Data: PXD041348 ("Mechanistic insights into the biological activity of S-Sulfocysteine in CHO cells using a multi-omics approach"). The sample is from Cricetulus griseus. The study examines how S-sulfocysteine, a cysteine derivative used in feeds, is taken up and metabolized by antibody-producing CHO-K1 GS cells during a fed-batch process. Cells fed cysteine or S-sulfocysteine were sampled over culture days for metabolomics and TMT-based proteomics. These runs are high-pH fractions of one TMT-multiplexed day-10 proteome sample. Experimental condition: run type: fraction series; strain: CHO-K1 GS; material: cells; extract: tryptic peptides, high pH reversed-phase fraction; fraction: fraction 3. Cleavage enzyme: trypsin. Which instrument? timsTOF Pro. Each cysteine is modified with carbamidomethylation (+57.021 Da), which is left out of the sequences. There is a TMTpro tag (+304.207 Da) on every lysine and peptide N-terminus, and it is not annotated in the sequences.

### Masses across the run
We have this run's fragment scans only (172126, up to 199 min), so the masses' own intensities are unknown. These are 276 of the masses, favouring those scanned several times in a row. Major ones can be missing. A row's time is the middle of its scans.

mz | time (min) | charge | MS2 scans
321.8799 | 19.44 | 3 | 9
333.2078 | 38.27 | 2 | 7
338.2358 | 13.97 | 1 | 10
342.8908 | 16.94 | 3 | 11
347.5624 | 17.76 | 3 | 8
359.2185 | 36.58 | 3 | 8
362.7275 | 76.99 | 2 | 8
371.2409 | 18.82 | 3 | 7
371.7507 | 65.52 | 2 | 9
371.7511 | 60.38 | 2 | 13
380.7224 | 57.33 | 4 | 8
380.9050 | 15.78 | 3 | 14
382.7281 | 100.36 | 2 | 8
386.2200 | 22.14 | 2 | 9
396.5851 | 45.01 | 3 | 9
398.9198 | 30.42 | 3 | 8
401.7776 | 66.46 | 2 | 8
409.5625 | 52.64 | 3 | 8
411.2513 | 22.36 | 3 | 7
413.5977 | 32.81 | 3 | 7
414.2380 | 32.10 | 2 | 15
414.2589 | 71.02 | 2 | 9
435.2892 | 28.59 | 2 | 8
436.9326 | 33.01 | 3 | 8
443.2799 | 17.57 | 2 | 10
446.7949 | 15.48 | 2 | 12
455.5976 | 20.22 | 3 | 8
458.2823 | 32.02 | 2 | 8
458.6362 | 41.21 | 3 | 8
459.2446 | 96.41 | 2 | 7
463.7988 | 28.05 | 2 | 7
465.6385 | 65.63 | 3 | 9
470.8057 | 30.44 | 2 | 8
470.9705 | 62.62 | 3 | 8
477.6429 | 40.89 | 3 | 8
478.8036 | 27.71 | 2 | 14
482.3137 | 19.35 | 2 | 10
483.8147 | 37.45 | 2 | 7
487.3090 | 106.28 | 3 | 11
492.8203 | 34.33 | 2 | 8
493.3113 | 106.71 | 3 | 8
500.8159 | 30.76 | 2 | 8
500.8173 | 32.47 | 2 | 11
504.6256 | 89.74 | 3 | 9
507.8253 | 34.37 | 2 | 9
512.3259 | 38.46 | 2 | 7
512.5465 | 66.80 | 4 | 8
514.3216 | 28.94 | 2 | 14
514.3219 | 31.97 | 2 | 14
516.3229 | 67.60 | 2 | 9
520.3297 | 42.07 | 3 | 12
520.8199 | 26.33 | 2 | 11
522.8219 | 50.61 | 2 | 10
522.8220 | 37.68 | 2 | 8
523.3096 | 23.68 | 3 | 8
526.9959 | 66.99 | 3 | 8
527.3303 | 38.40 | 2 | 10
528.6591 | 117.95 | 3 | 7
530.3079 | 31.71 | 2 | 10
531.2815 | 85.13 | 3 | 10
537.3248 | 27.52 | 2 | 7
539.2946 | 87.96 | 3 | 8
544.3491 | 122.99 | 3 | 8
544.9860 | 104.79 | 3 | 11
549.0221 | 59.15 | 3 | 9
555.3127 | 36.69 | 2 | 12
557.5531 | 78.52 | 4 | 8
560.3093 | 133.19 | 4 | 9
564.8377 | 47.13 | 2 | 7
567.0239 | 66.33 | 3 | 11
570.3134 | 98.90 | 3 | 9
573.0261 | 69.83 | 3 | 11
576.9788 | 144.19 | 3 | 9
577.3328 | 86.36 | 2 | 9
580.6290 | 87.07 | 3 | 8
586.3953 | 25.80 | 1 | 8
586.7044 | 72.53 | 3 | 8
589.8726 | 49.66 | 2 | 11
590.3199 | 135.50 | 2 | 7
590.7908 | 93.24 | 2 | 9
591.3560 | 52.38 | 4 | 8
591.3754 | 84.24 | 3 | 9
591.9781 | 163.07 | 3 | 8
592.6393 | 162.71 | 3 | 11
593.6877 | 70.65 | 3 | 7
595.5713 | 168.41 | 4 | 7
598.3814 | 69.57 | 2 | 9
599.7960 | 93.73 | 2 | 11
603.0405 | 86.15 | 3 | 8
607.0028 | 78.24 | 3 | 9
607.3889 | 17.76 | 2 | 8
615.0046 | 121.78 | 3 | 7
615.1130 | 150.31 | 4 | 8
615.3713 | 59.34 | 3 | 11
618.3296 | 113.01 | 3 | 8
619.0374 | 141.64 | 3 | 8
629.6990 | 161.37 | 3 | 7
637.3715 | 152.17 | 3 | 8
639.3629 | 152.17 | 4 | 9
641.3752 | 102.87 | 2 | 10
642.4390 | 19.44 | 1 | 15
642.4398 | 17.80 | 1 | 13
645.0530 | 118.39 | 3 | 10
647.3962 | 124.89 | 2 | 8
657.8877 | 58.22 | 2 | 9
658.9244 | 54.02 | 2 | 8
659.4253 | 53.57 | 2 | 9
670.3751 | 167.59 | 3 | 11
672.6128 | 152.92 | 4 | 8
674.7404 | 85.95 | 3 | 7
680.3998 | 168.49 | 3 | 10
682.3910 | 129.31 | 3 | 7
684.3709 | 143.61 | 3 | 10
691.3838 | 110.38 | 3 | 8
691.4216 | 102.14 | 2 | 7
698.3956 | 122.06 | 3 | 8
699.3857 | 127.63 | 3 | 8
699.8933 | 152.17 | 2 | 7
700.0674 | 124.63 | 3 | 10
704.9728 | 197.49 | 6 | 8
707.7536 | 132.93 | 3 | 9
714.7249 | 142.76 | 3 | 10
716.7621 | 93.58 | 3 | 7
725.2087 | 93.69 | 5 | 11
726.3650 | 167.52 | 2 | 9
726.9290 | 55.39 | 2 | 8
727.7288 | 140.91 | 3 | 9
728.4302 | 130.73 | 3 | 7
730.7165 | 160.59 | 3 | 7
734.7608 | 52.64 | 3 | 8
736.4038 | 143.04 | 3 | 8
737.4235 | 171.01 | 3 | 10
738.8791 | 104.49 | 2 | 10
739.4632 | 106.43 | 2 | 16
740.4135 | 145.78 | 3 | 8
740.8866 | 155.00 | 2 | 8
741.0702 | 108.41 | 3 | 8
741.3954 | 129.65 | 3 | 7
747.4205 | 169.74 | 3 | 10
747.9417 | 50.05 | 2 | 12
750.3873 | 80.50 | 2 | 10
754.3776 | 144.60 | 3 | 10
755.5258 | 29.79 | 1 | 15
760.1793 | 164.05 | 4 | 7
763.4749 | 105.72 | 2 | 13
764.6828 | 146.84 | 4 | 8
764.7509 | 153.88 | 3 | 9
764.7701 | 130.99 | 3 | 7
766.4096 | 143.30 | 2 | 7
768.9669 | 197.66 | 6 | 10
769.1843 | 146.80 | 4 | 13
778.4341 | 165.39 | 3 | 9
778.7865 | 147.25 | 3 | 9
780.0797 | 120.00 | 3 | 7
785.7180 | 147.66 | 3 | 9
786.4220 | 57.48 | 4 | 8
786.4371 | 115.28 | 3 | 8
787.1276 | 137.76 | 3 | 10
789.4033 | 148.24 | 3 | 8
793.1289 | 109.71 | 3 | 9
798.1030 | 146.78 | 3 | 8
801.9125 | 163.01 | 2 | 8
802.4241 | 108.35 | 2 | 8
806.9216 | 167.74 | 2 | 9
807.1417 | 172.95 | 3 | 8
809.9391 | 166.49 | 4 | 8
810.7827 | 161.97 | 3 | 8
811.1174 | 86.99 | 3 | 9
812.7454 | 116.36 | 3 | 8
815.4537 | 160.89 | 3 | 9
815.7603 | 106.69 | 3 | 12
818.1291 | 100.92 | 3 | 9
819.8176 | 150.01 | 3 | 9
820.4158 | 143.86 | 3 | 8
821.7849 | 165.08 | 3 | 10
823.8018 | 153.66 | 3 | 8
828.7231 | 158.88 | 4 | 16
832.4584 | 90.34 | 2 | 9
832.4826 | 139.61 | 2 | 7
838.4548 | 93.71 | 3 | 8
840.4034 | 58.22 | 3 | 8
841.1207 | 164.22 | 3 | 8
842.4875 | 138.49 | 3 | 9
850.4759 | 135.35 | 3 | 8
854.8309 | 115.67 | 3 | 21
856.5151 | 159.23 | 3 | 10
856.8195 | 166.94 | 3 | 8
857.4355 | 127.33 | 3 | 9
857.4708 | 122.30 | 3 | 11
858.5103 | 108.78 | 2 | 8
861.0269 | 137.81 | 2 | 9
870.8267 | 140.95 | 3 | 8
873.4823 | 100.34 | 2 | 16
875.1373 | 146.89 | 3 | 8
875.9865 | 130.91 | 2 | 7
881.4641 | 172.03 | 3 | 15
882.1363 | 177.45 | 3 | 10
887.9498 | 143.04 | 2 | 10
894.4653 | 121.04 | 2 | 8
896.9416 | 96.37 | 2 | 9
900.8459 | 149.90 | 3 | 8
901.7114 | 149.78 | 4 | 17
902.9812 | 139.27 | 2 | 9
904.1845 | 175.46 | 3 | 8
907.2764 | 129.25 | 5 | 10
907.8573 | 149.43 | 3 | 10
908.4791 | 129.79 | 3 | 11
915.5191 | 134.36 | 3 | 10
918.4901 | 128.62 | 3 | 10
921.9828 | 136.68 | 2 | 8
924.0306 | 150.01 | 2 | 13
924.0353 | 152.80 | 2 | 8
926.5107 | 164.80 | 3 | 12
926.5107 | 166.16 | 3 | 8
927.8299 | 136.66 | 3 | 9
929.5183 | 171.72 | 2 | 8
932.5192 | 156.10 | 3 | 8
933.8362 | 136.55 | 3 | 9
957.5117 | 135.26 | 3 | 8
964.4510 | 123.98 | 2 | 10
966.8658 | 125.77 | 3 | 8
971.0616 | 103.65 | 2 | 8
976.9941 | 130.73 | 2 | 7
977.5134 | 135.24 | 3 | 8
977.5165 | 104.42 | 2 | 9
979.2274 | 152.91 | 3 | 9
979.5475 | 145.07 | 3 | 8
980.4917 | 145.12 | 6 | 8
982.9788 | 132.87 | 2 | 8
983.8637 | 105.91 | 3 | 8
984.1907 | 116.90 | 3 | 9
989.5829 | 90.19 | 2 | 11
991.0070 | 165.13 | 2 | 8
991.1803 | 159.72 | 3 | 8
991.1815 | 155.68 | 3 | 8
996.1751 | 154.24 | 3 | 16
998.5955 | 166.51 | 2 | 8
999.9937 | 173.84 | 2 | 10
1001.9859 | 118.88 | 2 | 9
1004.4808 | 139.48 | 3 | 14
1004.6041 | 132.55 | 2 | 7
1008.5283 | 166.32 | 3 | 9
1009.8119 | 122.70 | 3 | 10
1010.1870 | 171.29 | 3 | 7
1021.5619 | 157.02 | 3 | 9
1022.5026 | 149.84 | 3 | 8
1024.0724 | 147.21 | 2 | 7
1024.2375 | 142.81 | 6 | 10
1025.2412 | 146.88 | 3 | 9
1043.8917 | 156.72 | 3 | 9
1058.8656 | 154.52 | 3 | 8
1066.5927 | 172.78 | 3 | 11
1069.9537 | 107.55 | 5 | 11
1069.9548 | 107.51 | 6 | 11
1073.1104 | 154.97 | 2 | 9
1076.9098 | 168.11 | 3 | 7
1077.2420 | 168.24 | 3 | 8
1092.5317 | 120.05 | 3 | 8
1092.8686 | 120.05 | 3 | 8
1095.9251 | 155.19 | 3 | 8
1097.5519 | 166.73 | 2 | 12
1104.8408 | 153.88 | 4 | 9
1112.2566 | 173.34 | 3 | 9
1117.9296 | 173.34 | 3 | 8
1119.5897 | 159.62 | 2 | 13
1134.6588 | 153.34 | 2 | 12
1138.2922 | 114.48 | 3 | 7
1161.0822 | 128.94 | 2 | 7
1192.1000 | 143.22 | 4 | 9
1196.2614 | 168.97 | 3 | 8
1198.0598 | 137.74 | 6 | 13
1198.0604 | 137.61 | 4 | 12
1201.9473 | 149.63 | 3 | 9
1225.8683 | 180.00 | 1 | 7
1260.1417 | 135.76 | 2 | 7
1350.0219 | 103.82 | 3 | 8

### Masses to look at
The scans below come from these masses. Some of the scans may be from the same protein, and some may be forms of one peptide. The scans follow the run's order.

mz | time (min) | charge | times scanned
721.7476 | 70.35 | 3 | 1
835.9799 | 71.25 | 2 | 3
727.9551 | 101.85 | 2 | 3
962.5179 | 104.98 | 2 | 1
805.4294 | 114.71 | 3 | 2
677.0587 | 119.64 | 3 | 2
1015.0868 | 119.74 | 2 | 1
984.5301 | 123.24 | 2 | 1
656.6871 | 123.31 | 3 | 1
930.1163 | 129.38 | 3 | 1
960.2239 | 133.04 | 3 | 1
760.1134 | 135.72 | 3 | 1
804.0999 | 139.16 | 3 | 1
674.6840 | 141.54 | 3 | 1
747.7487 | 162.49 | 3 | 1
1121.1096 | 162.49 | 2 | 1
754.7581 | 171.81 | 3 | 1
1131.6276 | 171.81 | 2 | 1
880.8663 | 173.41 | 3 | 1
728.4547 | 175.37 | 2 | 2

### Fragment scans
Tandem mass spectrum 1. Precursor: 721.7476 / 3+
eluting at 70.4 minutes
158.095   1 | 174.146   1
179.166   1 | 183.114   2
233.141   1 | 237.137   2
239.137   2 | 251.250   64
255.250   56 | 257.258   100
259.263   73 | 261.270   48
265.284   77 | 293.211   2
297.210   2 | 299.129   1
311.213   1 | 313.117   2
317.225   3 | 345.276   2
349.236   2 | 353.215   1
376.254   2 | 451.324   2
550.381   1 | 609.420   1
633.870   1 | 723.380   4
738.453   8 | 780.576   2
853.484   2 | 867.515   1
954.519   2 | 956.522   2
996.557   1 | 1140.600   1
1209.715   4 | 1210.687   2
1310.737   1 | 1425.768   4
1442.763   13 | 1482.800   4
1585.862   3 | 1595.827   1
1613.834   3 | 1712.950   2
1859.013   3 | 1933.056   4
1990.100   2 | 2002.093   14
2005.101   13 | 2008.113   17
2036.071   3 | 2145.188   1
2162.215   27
Match: AKTNADTDGMVK, probability 0.90
Protein: Dihydrolipoyl dehydrogenase, mitochondrial (DLD, Q8CIZ7)
Peak assignments: y4 = 738.453, b6 = 1209.715, b9 = 1482.800, b8 = 1425.768, b10 = 1613.834, y1 = 451.324, y5 = 853.484, y6 = 954.519, b1 = 376.254, y2 = 550.381, b10-H2O = 1595.827, b7 = 1310.737, y8 = 1140.600

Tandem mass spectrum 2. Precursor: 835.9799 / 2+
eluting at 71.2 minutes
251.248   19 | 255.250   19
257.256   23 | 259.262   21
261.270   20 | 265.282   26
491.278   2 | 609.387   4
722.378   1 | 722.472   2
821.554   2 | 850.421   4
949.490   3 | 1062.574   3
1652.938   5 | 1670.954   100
Match: ADGSSQVIGTK, probability 0.90
Protein: Dihydrolipoyl dehydrogenase, mitochondrial (DLD, Q8CIZ7)
Peak assignments: precursor = 1670.954, y3 = 609.387, b6 = 850.421, b7 = 949.490, b8 = 1062.574, y4 = 722.472, b2 = 491.278

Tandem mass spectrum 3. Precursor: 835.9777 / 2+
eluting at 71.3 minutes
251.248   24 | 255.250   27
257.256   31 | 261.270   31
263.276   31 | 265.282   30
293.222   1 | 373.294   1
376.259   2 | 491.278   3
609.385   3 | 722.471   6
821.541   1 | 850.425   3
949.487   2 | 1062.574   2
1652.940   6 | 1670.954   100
The same precursor as scan 2 and at about the same time. Shared peaks include scan 2's b2, b6, b7, b8, y3 and y4.
Match: ADGSSQVIGTK, probability 0.90
Protein: Dihydrolipoyl dehydrogenase, mitochondrial (DLD, Q8CIZ7)
Peak assignments: precursor = 1670.954, y4 = 722.471, b6 = 850.425, b2 = 491.278, y3 = 609.385, b7 = 949.487, b8 = 1062.574, y5 = 821.541

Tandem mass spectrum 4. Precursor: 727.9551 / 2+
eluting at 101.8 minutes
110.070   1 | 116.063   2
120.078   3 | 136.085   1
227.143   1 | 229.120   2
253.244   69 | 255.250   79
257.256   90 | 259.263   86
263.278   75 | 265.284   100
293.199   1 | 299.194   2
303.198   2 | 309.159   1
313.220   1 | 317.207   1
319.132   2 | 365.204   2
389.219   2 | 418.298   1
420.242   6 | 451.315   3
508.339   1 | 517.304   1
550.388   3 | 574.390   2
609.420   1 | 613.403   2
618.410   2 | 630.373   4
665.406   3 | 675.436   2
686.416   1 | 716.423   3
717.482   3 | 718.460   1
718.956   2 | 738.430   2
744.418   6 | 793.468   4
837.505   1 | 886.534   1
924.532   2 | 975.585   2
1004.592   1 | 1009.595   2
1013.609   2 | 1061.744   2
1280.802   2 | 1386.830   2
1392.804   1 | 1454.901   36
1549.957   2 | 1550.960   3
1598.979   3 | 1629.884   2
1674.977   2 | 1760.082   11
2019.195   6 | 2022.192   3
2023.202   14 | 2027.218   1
Match: LLSVGETK, probability 0.90
Protein: Cell cycle progression protein 1 isoform X1 (Ccpg1, A0A9J7FRZ5)
Peak assignments: precursor = 1454.901, b4 = 717.482, y1 = 451.315, b3 = 618.410, precursor-H2O++ = 718.956, y4 = 738.430, y6 = 924.532, y5 = 837.505, b1 = 418.298, b7 = 1004.592
Probably mixed in: DPLNPIKQDVK [z=3] - y2 = 550.388, b3 = 630.373, b4 = 744.418, y4 = 793.468, y8 = 1549.957, y10 = 1760.082

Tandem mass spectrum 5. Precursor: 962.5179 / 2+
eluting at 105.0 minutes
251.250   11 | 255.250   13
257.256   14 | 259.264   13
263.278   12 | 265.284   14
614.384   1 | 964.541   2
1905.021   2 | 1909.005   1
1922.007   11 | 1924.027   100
Match: SQSSELTSWYK, probability 0.60
Protein: HBS1-like protein (Hbs1l, A0A8C2N341), if the peptide is right
Peak assignments: precursor = 1924.027, y2 = 614.384

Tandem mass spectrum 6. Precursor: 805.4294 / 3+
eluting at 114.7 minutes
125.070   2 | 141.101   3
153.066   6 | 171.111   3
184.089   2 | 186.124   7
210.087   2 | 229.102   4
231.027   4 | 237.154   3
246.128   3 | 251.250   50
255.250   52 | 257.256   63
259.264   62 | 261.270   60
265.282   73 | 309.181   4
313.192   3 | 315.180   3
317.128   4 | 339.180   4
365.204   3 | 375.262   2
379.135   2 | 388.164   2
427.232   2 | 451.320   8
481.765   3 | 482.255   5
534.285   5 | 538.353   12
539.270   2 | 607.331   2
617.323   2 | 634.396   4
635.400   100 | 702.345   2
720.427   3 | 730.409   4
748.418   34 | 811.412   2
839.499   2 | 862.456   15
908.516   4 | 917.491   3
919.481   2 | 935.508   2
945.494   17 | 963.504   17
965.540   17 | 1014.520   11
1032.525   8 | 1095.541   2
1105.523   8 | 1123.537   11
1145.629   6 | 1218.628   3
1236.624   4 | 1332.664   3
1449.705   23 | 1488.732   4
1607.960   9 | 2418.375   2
Match: NDTLGGTCLNVGCIPSK, probability 0.99
Protein: Dihydrolipoyl dehydrogenase, mitochondrial (DLD, Q8CIZ7)
Peak assignments: y3 = 635.400, b4 = 748.418, y6 = 965.540, b7-H2O = 945.494, b7 = 963.504, b6 = 862.456, y2 = 538.353, b8 = 1123.537, b8-H2O = 1105.523, y1 = 451.320, b2 = 534.285, int(VGC) = 317.128, b9 = 1236.624, b12-H2O = 1488.732, b4-H2O = 730.409, y5 = 908.516, b10-H2O = 1332.664, b9-H2O = 1218.628, b3-H2O = 617.323, a8 = 1095.541, a3 = 607.331, a7 = 935.508, int(CLN) = 388.164

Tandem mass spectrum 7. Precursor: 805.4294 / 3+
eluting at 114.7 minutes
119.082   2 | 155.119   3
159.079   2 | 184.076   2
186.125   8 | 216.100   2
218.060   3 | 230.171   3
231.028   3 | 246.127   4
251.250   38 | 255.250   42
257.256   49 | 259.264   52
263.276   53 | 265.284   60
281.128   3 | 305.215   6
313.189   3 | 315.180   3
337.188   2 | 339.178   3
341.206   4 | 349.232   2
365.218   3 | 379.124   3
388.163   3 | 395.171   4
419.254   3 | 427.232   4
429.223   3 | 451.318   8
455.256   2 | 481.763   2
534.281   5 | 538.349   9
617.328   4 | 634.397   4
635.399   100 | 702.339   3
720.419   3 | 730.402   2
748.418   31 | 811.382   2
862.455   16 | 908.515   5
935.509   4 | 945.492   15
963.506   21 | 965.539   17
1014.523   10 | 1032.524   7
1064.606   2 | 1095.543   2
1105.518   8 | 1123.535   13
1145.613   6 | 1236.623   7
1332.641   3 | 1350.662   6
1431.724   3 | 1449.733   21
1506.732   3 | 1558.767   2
The same precursor as scan 6 and at about the same time. Shared peaks include that scan's b7, b8, b9, y1, y2, y3, y5 and y6.
Match: NDTLGGTCLNVGCIPSK, probability 0.99
Protein: Dihydrolipoyl dehydrogenase, mitochondrial (DLD, Q8CIZ7)
Peak assignments: y3 = 635.399, b4 = 748.418, b7 = 963.506, b11 = 1449.733, y6 = 965.539, b6 = 862.455, b7-H2O = 945.492, b8 = 1123.535, y2 = 538.349, b8-H2O = 1105.518, y1 = 451.318, b9 = 1236.623, b10 = 1350.662, intact tag = 305.215, y5 = 908.515, b2 = 534.281, b3-H2O = 617.328, a7 = 935.509, b10-H2O = 1332.641, b1 = 419.254, b11-H2O = 1431.724, int(CLN) = 388.163, a4 = 720.419, int(GC) = 218.060, b12 = 1506.732, y7 = 1064.606, b4-H2O = 730.402, a8 = 1095.543

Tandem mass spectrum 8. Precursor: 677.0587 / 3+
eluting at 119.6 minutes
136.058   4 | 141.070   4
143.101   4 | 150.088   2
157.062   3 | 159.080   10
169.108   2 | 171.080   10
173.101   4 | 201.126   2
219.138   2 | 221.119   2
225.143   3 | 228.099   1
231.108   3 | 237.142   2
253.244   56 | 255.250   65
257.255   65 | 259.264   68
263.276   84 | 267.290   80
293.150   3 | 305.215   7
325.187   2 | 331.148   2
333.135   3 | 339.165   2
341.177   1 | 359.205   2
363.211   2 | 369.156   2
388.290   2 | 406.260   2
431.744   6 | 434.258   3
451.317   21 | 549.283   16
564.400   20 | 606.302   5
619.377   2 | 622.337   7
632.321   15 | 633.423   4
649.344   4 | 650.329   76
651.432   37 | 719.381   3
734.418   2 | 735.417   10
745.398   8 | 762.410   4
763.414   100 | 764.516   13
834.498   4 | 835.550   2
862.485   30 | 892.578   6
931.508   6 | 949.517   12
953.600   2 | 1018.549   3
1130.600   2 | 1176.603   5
Match: EDTIVSSTGALSLK, probability 0.99
Protein: Dihydrolipoyl dehydrogenase, mitochondrial (DLD, Q8CIZ7)
Peak assignments: b4 = 763.414, b3 = 650.329, y3 = 651.432, b5 = 862.485, y1 = 451.317, y2 = 564.400, b2 = 549.283, b3-H2O = 632.321, y4 = 764.516, b6 = 949.517, a4 = 735.417, b4-H2O = 745.398, a3 = 622.337, intact tag = 305.215, y6 = 892.578, b6-H2O = 931.508, b9-H2O = 1176.603, y3-H2O = 633.423, b1 = 434.258, b7-H2O = 1018.549, y5 = 835.550, a1 = 406.260

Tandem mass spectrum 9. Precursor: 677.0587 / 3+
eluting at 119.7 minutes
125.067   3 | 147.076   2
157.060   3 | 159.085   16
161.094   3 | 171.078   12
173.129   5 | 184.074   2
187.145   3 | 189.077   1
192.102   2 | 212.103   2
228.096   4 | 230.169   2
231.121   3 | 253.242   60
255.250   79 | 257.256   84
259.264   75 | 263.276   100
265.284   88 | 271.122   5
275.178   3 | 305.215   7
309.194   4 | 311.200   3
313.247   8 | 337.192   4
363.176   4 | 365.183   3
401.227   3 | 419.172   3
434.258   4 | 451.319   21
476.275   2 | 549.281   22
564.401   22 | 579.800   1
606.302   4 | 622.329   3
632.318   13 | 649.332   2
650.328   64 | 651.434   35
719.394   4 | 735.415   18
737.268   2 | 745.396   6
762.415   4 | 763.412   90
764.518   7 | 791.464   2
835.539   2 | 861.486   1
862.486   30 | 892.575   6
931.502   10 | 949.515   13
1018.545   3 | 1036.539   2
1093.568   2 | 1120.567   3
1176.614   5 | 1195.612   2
The same precursor as scan 8 and at about the same time. The peaks in common include that scan's b4, b5, b6, y1, y2, y3, y4 and y6.
Match: EDTIVSSTGALSLK, probability 0.99
Protein: Dihydrolipoyl dehydrogenase, mitochondrial (DLD, Q8CIZ7)
Peak assignments: b4 = 763.412, b3 = 650.328, y3 = 651.434, b5 = 862.486, b2 = 549.281, y2 = 564.401, y1 = 451.319, a4 = 735.415, b3-H2O = 632.318, b6 = 949.515, b6-H2O = 931.502, intact tag = 305.215, y4 = 764.518, y6 = 892.575, b4-H2O = 745.396, b9-H2O = 1176.614, b1 = 434.258, b7-H2O = 1018.545, a3 = 622.329, b7 = 1036.539

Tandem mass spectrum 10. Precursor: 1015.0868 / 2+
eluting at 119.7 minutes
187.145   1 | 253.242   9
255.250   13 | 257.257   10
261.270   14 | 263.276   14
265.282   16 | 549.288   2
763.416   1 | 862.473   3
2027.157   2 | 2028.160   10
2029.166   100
Same neutral mass as scan 8, at another charge and at about the same time. Shared peaks include scan 8's b2, b4 and b5.
Match: EDTIVSSTGALSLK, probability 0.60
Protein: Dihydrolipoyl dehydrogenase, mitochondrial (DLD, Q8CIZ7), if the peptide is right
Peak assignments: precursor = 2029.166, b5 = 862.473, b2 = 549.288, b4 = 763.416

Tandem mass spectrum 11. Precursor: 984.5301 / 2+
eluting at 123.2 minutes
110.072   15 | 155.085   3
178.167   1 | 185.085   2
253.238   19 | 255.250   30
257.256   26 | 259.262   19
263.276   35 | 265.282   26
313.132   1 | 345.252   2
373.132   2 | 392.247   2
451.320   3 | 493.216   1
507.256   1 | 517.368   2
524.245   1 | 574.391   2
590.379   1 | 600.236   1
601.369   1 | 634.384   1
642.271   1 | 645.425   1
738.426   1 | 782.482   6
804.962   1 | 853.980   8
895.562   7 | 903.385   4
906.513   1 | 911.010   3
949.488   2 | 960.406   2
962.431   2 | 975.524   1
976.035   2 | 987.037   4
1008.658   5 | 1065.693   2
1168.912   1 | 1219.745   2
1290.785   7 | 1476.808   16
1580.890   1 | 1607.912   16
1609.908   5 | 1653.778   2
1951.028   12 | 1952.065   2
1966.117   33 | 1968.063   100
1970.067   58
Match: VLGAHILGPGAGEMVNE, probability 0.99
Protein: Dihydrolipoyl dehydrogenase, mitochondrial (DLD, Q8CIZ7)
Peak assignments: precursor = 1968.063, b14 = 1607.912, Imm-H = 110.072, b15++ = 853.980, b11 = 1290.785, b6 = 895.562, b5 = 782.482, b7 = 1008.658, y9 = 903.385, b16++ = 911.010, y10 = 960.406, b3 = 574.391, b10 = 1219.745, b2 = 517.368, precursor-H2O++ = 975.524, b10-H2O++ = 601.369, b4 = 645.425

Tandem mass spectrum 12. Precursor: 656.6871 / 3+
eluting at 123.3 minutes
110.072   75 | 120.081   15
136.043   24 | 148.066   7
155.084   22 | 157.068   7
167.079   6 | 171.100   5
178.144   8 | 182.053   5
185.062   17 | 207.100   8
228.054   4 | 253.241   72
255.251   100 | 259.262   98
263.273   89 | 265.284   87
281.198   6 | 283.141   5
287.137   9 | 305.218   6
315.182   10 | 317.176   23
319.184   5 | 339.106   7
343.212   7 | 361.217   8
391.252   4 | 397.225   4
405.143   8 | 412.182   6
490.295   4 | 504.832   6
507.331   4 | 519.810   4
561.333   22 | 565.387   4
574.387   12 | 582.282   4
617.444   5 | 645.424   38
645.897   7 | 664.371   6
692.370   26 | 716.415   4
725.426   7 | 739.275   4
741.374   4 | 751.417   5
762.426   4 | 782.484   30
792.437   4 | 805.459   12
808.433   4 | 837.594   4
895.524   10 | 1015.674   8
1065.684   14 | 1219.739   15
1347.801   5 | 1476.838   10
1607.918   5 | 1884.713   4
The same neutral mass as scan 11, in a different charge state and at about the same time. Recurring here: scan 11's b3, b4, b5, b10 and b14.
Match: VLGAHILGPGAGEMVNE, probability 0.99
Protein: Dihydrolipoyl dehydrogenase, mitochondrial (DLD, Q8CIZ7)
Peak assignments: Imm-H = 110.072, b4 = 645.424, b5 = 782.484, b10 = 1219.739, b8 = 1065.684, b3 = 574.387, b13 = 1476.838, b11++ = 645.897, b7++ = 504.832, int(PGAGE) = 412.182, b12 = 1347.801, int(GPGA) = 283.141, b14 = 1607.918

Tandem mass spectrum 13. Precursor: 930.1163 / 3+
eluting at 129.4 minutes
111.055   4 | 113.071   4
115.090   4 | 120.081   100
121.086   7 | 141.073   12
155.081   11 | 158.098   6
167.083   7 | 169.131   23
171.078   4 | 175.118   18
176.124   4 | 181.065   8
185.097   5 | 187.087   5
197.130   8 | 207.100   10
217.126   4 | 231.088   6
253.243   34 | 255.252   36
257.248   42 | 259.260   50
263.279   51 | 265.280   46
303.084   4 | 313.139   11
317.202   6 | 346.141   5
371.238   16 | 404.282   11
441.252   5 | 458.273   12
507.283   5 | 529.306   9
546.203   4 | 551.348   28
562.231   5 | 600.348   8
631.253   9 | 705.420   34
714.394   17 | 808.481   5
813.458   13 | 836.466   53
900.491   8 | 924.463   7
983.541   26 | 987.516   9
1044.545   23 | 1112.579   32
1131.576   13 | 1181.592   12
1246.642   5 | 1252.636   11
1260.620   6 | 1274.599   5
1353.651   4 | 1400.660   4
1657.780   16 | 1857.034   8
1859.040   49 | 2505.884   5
Match: VFPGMFECAGQESGSSVNAASPVR, probability 0.99
Protein: Cell cycle progression protein 1 isoform X1 (Ccpg1, A0A9J7FRZ5)
Peak assignments: Imm-F = 120.081, b5 = 836.466, b4 = 705.420, b7 = 1112.579, b2 = 551.348, b6 = 983.541, y11 = 1044.545, y1 = 175.118, y7 = 714.394, y3 = 371.238, b12 = 1657.780, y12 = 1131.576, y8 = 813.458, y4 = 458.273, b1 = 404.282, int(PG) = 155.081, y10 = 987.516, y5 = 529.306, int(PV) = 197.130, y9 = 900.491, y6 = 600.348, Imm-F M+1 = 121.086, y13 = 1260.620, y4-NH3 = 441.252, int(PGMFE) = 562.231, b10 = 1400.660

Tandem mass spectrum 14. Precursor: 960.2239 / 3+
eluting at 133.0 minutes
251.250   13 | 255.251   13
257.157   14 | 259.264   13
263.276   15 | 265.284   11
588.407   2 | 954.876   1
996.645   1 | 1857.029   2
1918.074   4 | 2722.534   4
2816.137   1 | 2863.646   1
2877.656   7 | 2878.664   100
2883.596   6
Match: GQNALVELQTQRPVALELYK, probability 0.40
Protein: HBS1-like protein (Hbs1l, A0A8C2N341), if the peptide is right
Peak assignments: precursor = 2878.664

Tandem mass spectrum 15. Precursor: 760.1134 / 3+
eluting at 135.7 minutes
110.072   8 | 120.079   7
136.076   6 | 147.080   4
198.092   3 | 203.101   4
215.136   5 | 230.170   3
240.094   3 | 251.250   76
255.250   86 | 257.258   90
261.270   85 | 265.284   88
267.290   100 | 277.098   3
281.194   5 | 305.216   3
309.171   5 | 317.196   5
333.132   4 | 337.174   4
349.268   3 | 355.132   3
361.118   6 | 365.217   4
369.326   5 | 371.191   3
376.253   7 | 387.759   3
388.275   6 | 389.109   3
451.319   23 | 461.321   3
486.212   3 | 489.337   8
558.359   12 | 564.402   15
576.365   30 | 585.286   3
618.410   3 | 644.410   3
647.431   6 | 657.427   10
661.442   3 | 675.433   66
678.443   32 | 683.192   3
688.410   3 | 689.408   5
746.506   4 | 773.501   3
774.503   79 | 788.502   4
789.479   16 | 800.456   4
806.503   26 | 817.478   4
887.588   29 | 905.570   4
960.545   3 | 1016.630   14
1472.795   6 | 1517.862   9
Match: ALSVVLEQDNVQNLK, probability 0.99
Protein: HBS1-like protein (Hbs1l, A0A8C2N341)
Peak assignments: b5 = 774.503, b4 = 675.433, y3 = 678.443, b3 = 576.365, b6 = 887.588, y4 = 806.503, y1 = 451.319, y4-NH3 = 789.479, y2 = 564.402, b7 = 1016.630, b3-H2O = 558.359, b4-H2O = 657.427, b2 = 489.337, b1 = 376.253, a5 = 746.506, y5 = 905.570, int(LEQ) = 371.191, intact tag = 305.216

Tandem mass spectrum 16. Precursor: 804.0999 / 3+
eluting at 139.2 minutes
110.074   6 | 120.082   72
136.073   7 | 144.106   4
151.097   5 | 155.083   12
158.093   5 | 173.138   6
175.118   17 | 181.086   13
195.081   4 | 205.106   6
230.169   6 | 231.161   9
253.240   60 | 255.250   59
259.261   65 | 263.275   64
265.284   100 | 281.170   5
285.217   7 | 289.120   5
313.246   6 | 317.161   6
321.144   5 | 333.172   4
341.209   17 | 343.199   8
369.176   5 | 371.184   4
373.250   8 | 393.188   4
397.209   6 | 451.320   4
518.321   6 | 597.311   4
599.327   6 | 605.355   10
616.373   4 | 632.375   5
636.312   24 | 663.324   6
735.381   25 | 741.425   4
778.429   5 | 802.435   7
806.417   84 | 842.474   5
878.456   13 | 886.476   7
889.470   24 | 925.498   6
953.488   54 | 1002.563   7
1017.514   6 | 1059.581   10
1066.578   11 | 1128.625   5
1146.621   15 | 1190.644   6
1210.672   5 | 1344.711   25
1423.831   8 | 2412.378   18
Match: ESDVAFIPTSGLSGENLITR, probability 0.99
Protein: HBS1-like protein (Hbs1l, A0A8C2N341)
Peak assignments: b5 = 806.417, Imm-F = 120.082, b6 = 953.488, b4 = 735.381, y13 = 1344.711, b3 = 636.312, y8 = 889.470, y1 = 175.118, y11 = 1146.621, b7 = 1066.578, y10 = 1059.581, y9 = 1002.563, y7 = 802.435, y1-NH3 = 158.093, y5 = 616.373

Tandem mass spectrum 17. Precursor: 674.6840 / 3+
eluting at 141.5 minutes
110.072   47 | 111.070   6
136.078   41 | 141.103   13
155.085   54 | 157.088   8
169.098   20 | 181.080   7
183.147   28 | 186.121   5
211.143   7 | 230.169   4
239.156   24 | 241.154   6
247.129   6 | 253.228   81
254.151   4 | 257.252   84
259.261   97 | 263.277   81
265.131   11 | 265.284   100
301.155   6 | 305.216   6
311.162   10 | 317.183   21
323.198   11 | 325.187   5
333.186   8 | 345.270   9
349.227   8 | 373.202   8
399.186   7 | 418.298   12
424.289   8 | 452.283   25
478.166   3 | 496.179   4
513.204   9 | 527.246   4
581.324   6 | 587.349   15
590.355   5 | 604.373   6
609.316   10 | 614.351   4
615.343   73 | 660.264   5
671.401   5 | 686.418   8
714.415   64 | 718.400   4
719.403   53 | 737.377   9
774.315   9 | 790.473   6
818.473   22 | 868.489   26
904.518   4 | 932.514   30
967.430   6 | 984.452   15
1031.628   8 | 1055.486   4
Match: not identified

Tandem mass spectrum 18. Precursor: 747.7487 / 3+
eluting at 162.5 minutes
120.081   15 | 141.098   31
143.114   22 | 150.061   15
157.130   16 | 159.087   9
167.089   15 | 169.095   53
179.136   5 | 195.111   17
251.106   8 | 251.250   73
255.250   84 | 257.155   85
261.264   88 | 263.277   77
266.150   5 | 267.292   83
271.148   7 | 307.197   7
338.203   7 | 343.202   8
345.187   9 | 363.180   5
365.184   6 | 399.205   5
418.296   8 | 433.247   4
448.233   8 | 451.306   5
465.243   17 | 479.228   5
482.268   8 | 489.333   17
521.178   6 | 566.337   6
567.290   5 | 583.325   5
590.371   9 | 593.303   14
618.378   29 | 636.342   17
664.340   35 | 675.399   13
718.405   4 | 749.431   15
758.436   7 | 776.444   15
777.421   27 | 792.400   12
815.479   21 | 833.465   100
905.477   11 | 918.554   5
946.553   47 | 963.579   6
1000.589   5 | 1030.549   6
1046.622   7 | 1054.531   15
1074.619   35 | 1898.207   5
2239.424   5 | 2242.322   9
Match: LAEGTGLQIPPAAQQALQM, probability 0.99
Protein: RNA-binding protein 39 (Rbm39, A0A8C2M6K8)
Peak assignments: b6 = 833.465, b7 = 946.553, b8 = 1074.619, b3 = 618.378, int(PPAAQ) = 465.243, b2 = 489.333, y1 = 150.061, b5 = 776.444, y10 = 1054.531, int(PPAAQQ) = 593.303, b4 = 675.399, b1 = 418.296, b5-H2O = 758.436, int(PPA) = 266.150, a7 = 918.554, int(PAAQQA) = 567.290

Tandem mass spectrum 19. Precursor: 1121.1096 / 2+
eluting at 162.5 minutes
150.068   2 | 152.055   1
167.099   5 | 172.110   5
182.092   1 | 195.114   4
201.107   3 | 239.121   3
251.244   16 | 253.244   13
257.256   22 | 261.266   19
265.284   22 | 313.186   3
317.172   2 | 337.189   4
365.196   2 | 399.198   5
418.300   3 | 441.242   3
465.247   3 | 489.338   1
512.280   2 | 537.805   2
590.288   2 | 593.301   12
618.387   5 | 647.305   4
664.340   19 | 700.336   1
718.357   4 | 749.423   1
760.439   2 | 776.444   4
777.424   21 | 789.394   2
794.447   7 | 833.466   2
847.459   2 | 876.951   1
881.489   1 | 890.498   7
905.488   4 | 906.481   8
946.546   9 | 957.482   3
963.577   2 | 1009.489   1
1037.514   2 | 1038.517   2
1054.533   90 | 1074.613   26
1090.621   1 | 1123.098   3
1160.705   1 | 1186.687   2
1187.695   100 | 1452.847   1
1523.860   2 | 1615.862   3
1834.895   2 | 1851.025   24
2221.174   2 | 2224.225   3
Same neutral mass as scan 18, at another charge and at about the same time. The peaks in common include scan 18's b1, b2, b3, b5, b6, b7, b8 and y10.
Match: LAEGTGLQIPPAAQQALQM, probability 0.99
Protein: RNA-binding protein 39 (Rbm39, A0A8C2M6K8)
Peak assignments: b9 = 1187.695, y10 = 1054.533, b8 = 1074.613, b16 = 1851.025, int(PPAAQQ) = 593.301, b7 = 946.546, b3 = 618.387, int(AAQQ) = 399.198, y6 = 718.357, int(PP) = 195.114, b5 = 776.444, int(PPAA) = 337.189, int(PPAAQ) = 465.247, int(QAL) = 313.186, y9 = 957.482, b1 = 418.300, int(QQAL) = 441.242, b6 = 833.466, y7 = 789.394, y10-NH3 M+1 = 1038.517, y10-NH3 = 1037.514, y5 = 590.288, b13 = 1523.860, b2 = 489.338, b12 = 1452.847

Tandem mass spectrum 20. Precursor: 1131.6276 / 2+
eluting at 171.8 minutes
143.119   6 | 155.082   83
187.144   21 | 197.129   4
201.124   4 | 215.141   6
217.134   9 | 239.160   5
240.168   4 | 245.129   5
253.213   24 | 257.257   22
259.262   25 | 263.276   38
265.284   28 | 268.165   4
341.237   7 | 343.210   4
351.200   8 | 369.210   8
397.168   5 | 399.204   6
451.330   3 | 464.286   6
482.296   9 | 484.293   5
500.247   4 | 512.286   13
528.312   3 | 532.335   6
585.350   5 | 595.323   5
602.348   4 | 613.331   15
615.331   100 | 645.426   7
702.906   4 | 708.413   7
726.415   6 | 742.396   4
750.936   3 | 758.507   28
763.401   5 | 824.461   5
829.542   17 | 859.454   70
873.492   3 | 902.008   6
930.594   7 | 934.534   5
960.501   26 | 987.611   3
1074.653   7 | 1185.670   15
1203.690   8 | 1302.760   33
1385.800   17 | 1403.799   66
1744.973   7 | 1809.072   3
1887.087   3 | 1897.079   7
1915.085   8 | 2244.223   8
Match: NILIATGSEVTPFPGITID, probability 0.99
Protein: Dihydrolipoyl dehydrogenase, mitochondrial (DLD, Q8CIZ7)
Peak assignments: y6 = 615.331, int(PG) = 155.082, y8 = 859.454, b11 = 1403.799, b10 = 1302.760, b4 = 758.507, y9 = 960.501, b5 = 829.542, b11-H2O = 1385.800, b9-H2O = 1185.670, int(PFPGIT) = 613.331, int(PFPGI) = 512.286, int(PGITI) = 482.296, int(PF-CO) = 217.134, int(PGIT) = 369.210, b9 = 1203.690, b16 = 1915.085, b6 = 930.594, b16-H2O = 1897.079, b14 = 1744.973, b8 = 1074.653, b3 = 645.426, int(PFPG) = 399.204, b2 = 532.335, int(PF) = 245.129, int(PGI) = 268.165, int(VT) = 201.124, b7 = 987.611, a16 = 1887.087

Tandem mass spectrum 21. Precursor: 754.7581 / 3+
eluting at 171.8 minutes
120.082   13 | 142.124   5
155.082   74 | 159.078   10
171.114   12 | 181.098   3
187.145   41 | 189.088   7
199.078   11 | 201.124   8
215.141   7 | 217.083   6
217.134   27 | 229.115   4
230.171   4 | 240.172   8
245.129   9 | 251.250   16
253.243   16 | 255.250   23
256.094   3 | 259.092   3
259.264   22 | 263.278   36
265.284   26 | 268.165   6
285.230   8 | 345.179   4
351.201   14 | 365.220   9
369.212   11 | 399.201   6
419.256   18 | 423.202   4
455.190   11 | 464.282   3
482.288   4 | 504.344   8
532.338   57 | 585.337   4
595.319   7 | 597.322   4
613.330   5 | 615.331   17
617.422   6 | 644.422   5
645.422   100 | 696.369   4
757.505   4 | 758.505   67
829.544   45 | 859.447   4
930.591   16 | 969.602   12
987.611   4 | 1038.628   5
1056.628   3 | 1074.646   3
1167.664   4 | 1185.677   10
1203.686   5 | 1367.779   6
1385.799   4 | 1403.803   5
Same neutral mass as scan 20, in a different charge state and at about the same time. The peaks in common include that scan's b5, b6, b7, b8, b9, b11, y6 and y8.
Match: NILIATGSEVTPFPGITID, probability 0.99
Protein: Dihydrolipoyl dehydrogenase, mitochondrial (DLD, Q8CIZ7)
Peak assignments: b3 = 645.422, int(PG) = 155.082, b4 = 758.505, b2 = 532.338, b5 = 829.544, int(PF-CO) = 217.134, b1 = 419.256, y6 = 615.331, b6 = 930.591, Imm-F = 120.082, int(GI) = 171.114, b7-H2O = 969.602, int(PGIT) = 369.212, b9-H2O = 1185.677, int(PF) = 245.129, a2 = 504.344, int(VT) = 201.124, int(SE-CO) = 189.088, a3 = 617.422, int(PGI) = 268.165, int(PFPG) = 399.201, int(SE) = 217.083, int(PFPGIT) = 613.330, b9 = 1203.686, b11 = 1403.803, b7 = 987.611, y2-H2O = 229.115, y6-H2O = 597.322, b11-H2O = 1385.799, y8 = 859.447, b8 = 1074.646, b8-H2O = 1056.628

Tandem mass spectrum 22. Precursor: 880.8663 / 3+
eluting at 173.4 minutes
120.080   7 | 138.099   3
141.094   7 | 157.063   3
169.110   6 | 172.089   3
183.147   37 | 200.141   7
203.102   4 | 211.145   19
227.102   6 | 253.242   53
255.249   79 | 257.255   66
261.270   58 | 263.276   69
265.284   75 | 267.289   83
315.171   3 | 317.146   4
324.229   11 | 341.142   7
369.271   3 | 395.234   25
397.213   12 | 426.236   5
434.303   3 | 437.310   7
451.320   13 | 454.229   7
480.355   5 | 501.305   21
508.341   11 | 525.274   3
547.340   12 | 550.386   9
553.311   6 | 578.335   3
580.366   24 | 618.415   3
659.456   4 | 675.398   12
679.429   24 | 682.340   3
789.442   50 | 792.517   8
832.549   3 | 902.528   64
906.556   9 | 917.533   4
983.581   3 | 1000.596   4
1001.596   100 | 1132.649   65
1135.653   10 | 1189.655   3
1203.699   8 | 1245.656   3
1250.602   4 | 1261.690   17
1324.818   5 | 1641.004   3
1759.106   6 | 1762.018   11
Match: ELQNLVPLLLAPENLVEK, probability 0.99
Protein: Atlastin GTPase 2 (Atl2, A0A8C2LQD1)
Peak assignments: b6 = 1001.596, y7 = 1132.649, b5 = 902.528, b4 = 789.442, y2 = 580.366, y3 = 679.429, y1 = 451.320, b2 = 547.340, b3 = 675.398, int(PLL) = 324.229, y5 = 906.556, y4 = 792.517, y8 = 1203.699, int(PENL) = 454.229, int(PLLL) = 437.310, b9 = 1324.818, int(PENLVE) = 682.340

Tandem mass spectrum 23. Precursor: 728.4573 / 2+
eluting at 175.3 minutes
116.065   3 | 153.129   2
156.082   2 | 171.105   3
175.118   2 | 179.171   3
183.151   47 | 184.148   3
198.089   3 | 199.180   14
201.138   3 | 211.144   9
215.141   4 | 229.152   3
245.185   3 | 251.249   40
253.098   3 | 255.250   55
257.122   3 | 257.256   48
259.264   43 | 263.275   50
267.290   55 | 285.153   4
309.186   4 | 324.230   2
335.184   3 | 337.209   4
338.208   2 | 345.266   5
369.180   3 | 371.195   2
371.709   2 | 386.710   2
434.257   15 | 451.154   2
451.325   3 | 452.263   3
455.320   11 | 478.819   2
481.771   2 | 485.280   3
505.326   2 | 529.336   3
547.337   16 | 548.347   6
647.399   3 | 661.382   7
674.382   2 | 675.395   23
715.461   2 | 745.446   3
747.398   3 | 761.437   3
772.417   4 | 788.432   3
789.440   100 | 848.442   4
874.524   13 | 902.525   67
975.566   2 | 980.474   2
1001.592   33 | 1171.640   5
Against scan 22, this peptide measures about 1184.68 Da lighter. Recurring here: scan 22's b2, b3, b4, b5 and b6.
Match: ELQNLVPLLL, probability 0.99
Protein: Atlastin GTPase 2 (Atl2, A0A8C2LQD1)
Peak assignments: b4 = 789.440, b5 = 902.525, b6 = 1001.592, b3 = 675.395, b2 = 547.337, b1 = 434.257, a5 = 874.524, y4 = 455.320, b4-NH3 = 772.417, b2-H2O = 529.336, a3 = 647.399, y2 = 245.185

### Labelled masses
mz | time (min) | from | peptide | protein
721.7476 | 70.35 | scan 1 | AKTNADTDGMVK | DLD
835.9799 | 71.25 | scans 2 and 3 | ADGSSQVIGTK | DLD
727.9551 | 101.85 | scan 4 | LLSVGETK | Ccpg1
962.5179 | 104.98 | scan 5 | SQSSELTSWYK (uncertain) | Hbs1l, if the peptide is right
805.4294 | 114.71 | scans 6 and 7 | NDTLGGTCLNVGCIPSK | DLD
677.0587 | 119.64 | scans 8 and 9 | EDTIVSSTGALSLK | DLD
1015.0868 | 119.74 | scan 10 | EDTIVSSTGALSLK (uncertain) | DLD, if the peptide is right
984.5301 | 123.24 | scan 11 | VLGAHILGPGAGEMVNE | DLD
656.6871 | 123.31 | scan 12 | VLGAHILGPGAGEMVNE | DLD
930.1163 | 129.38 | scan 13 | VFPGMFECAGQESGSSVNAASPVR | Ccpg1
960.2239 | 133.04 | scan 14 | GQNALVELQTQRPVALELYK (only a guess) | Hbs1l, if the peptide is right
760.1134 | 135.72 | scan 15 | ALSVVLEQDNVQNLK | Hbs1l
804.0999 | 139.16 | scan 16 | ESDVAFIPTSGLSGENLITR | Hbs1l
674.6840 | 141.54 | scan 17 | unknown | -
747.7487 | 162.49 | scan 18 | LAEGTGLQIPPAAQQALQM | Rbm39
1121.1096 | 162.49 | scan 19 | LAEGTGLQIPPAAQQALQM | Rbm39
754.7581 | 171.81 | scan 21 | NILIATGSEVTPFPGITID | DLD
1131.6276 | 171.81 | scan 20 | NILIATGSEVTPFPGITID | DLD
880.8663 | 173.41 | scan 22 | ELQNLVPLLLAPENLVEK | Atl2
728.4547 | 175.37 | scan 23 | ELQNLVPLLL | Atl2

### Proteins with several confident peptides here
- Scans 1, 2, 3, 6, 7, 8, 9, 11, 12, 20 and 21: 6 peptides of Dihydrolipoyl dehydrogenase, mitochondrial (DLD, Q8CIZ7). These scans cover residues 73-89, 167-210, 429-440 and 450-466 of its 509 residues. Scan 10 may belong here too.
- Scans 4 and 13: 2 peptides of Cell cycle progression protein 1 isoform X1 (Ccpg1, A0A9J7FRZ5). These scans cover residues 75-82 and 629-652 of its 880 residues.
- Scans 15 and 16: 2 peptides of HBS1-like protein (Hbs1l, A0A8C2N341). These scans cover residues 111-125 and 434-453 of its 682 residues. Scans 5 and 14 may belong here too.
- Scans 22 and 23: 2 peptides of Atlastin GTPase 2 (Atl2, A0A8C2LQD1). These scans cover residues 323-340 of its 583 residues.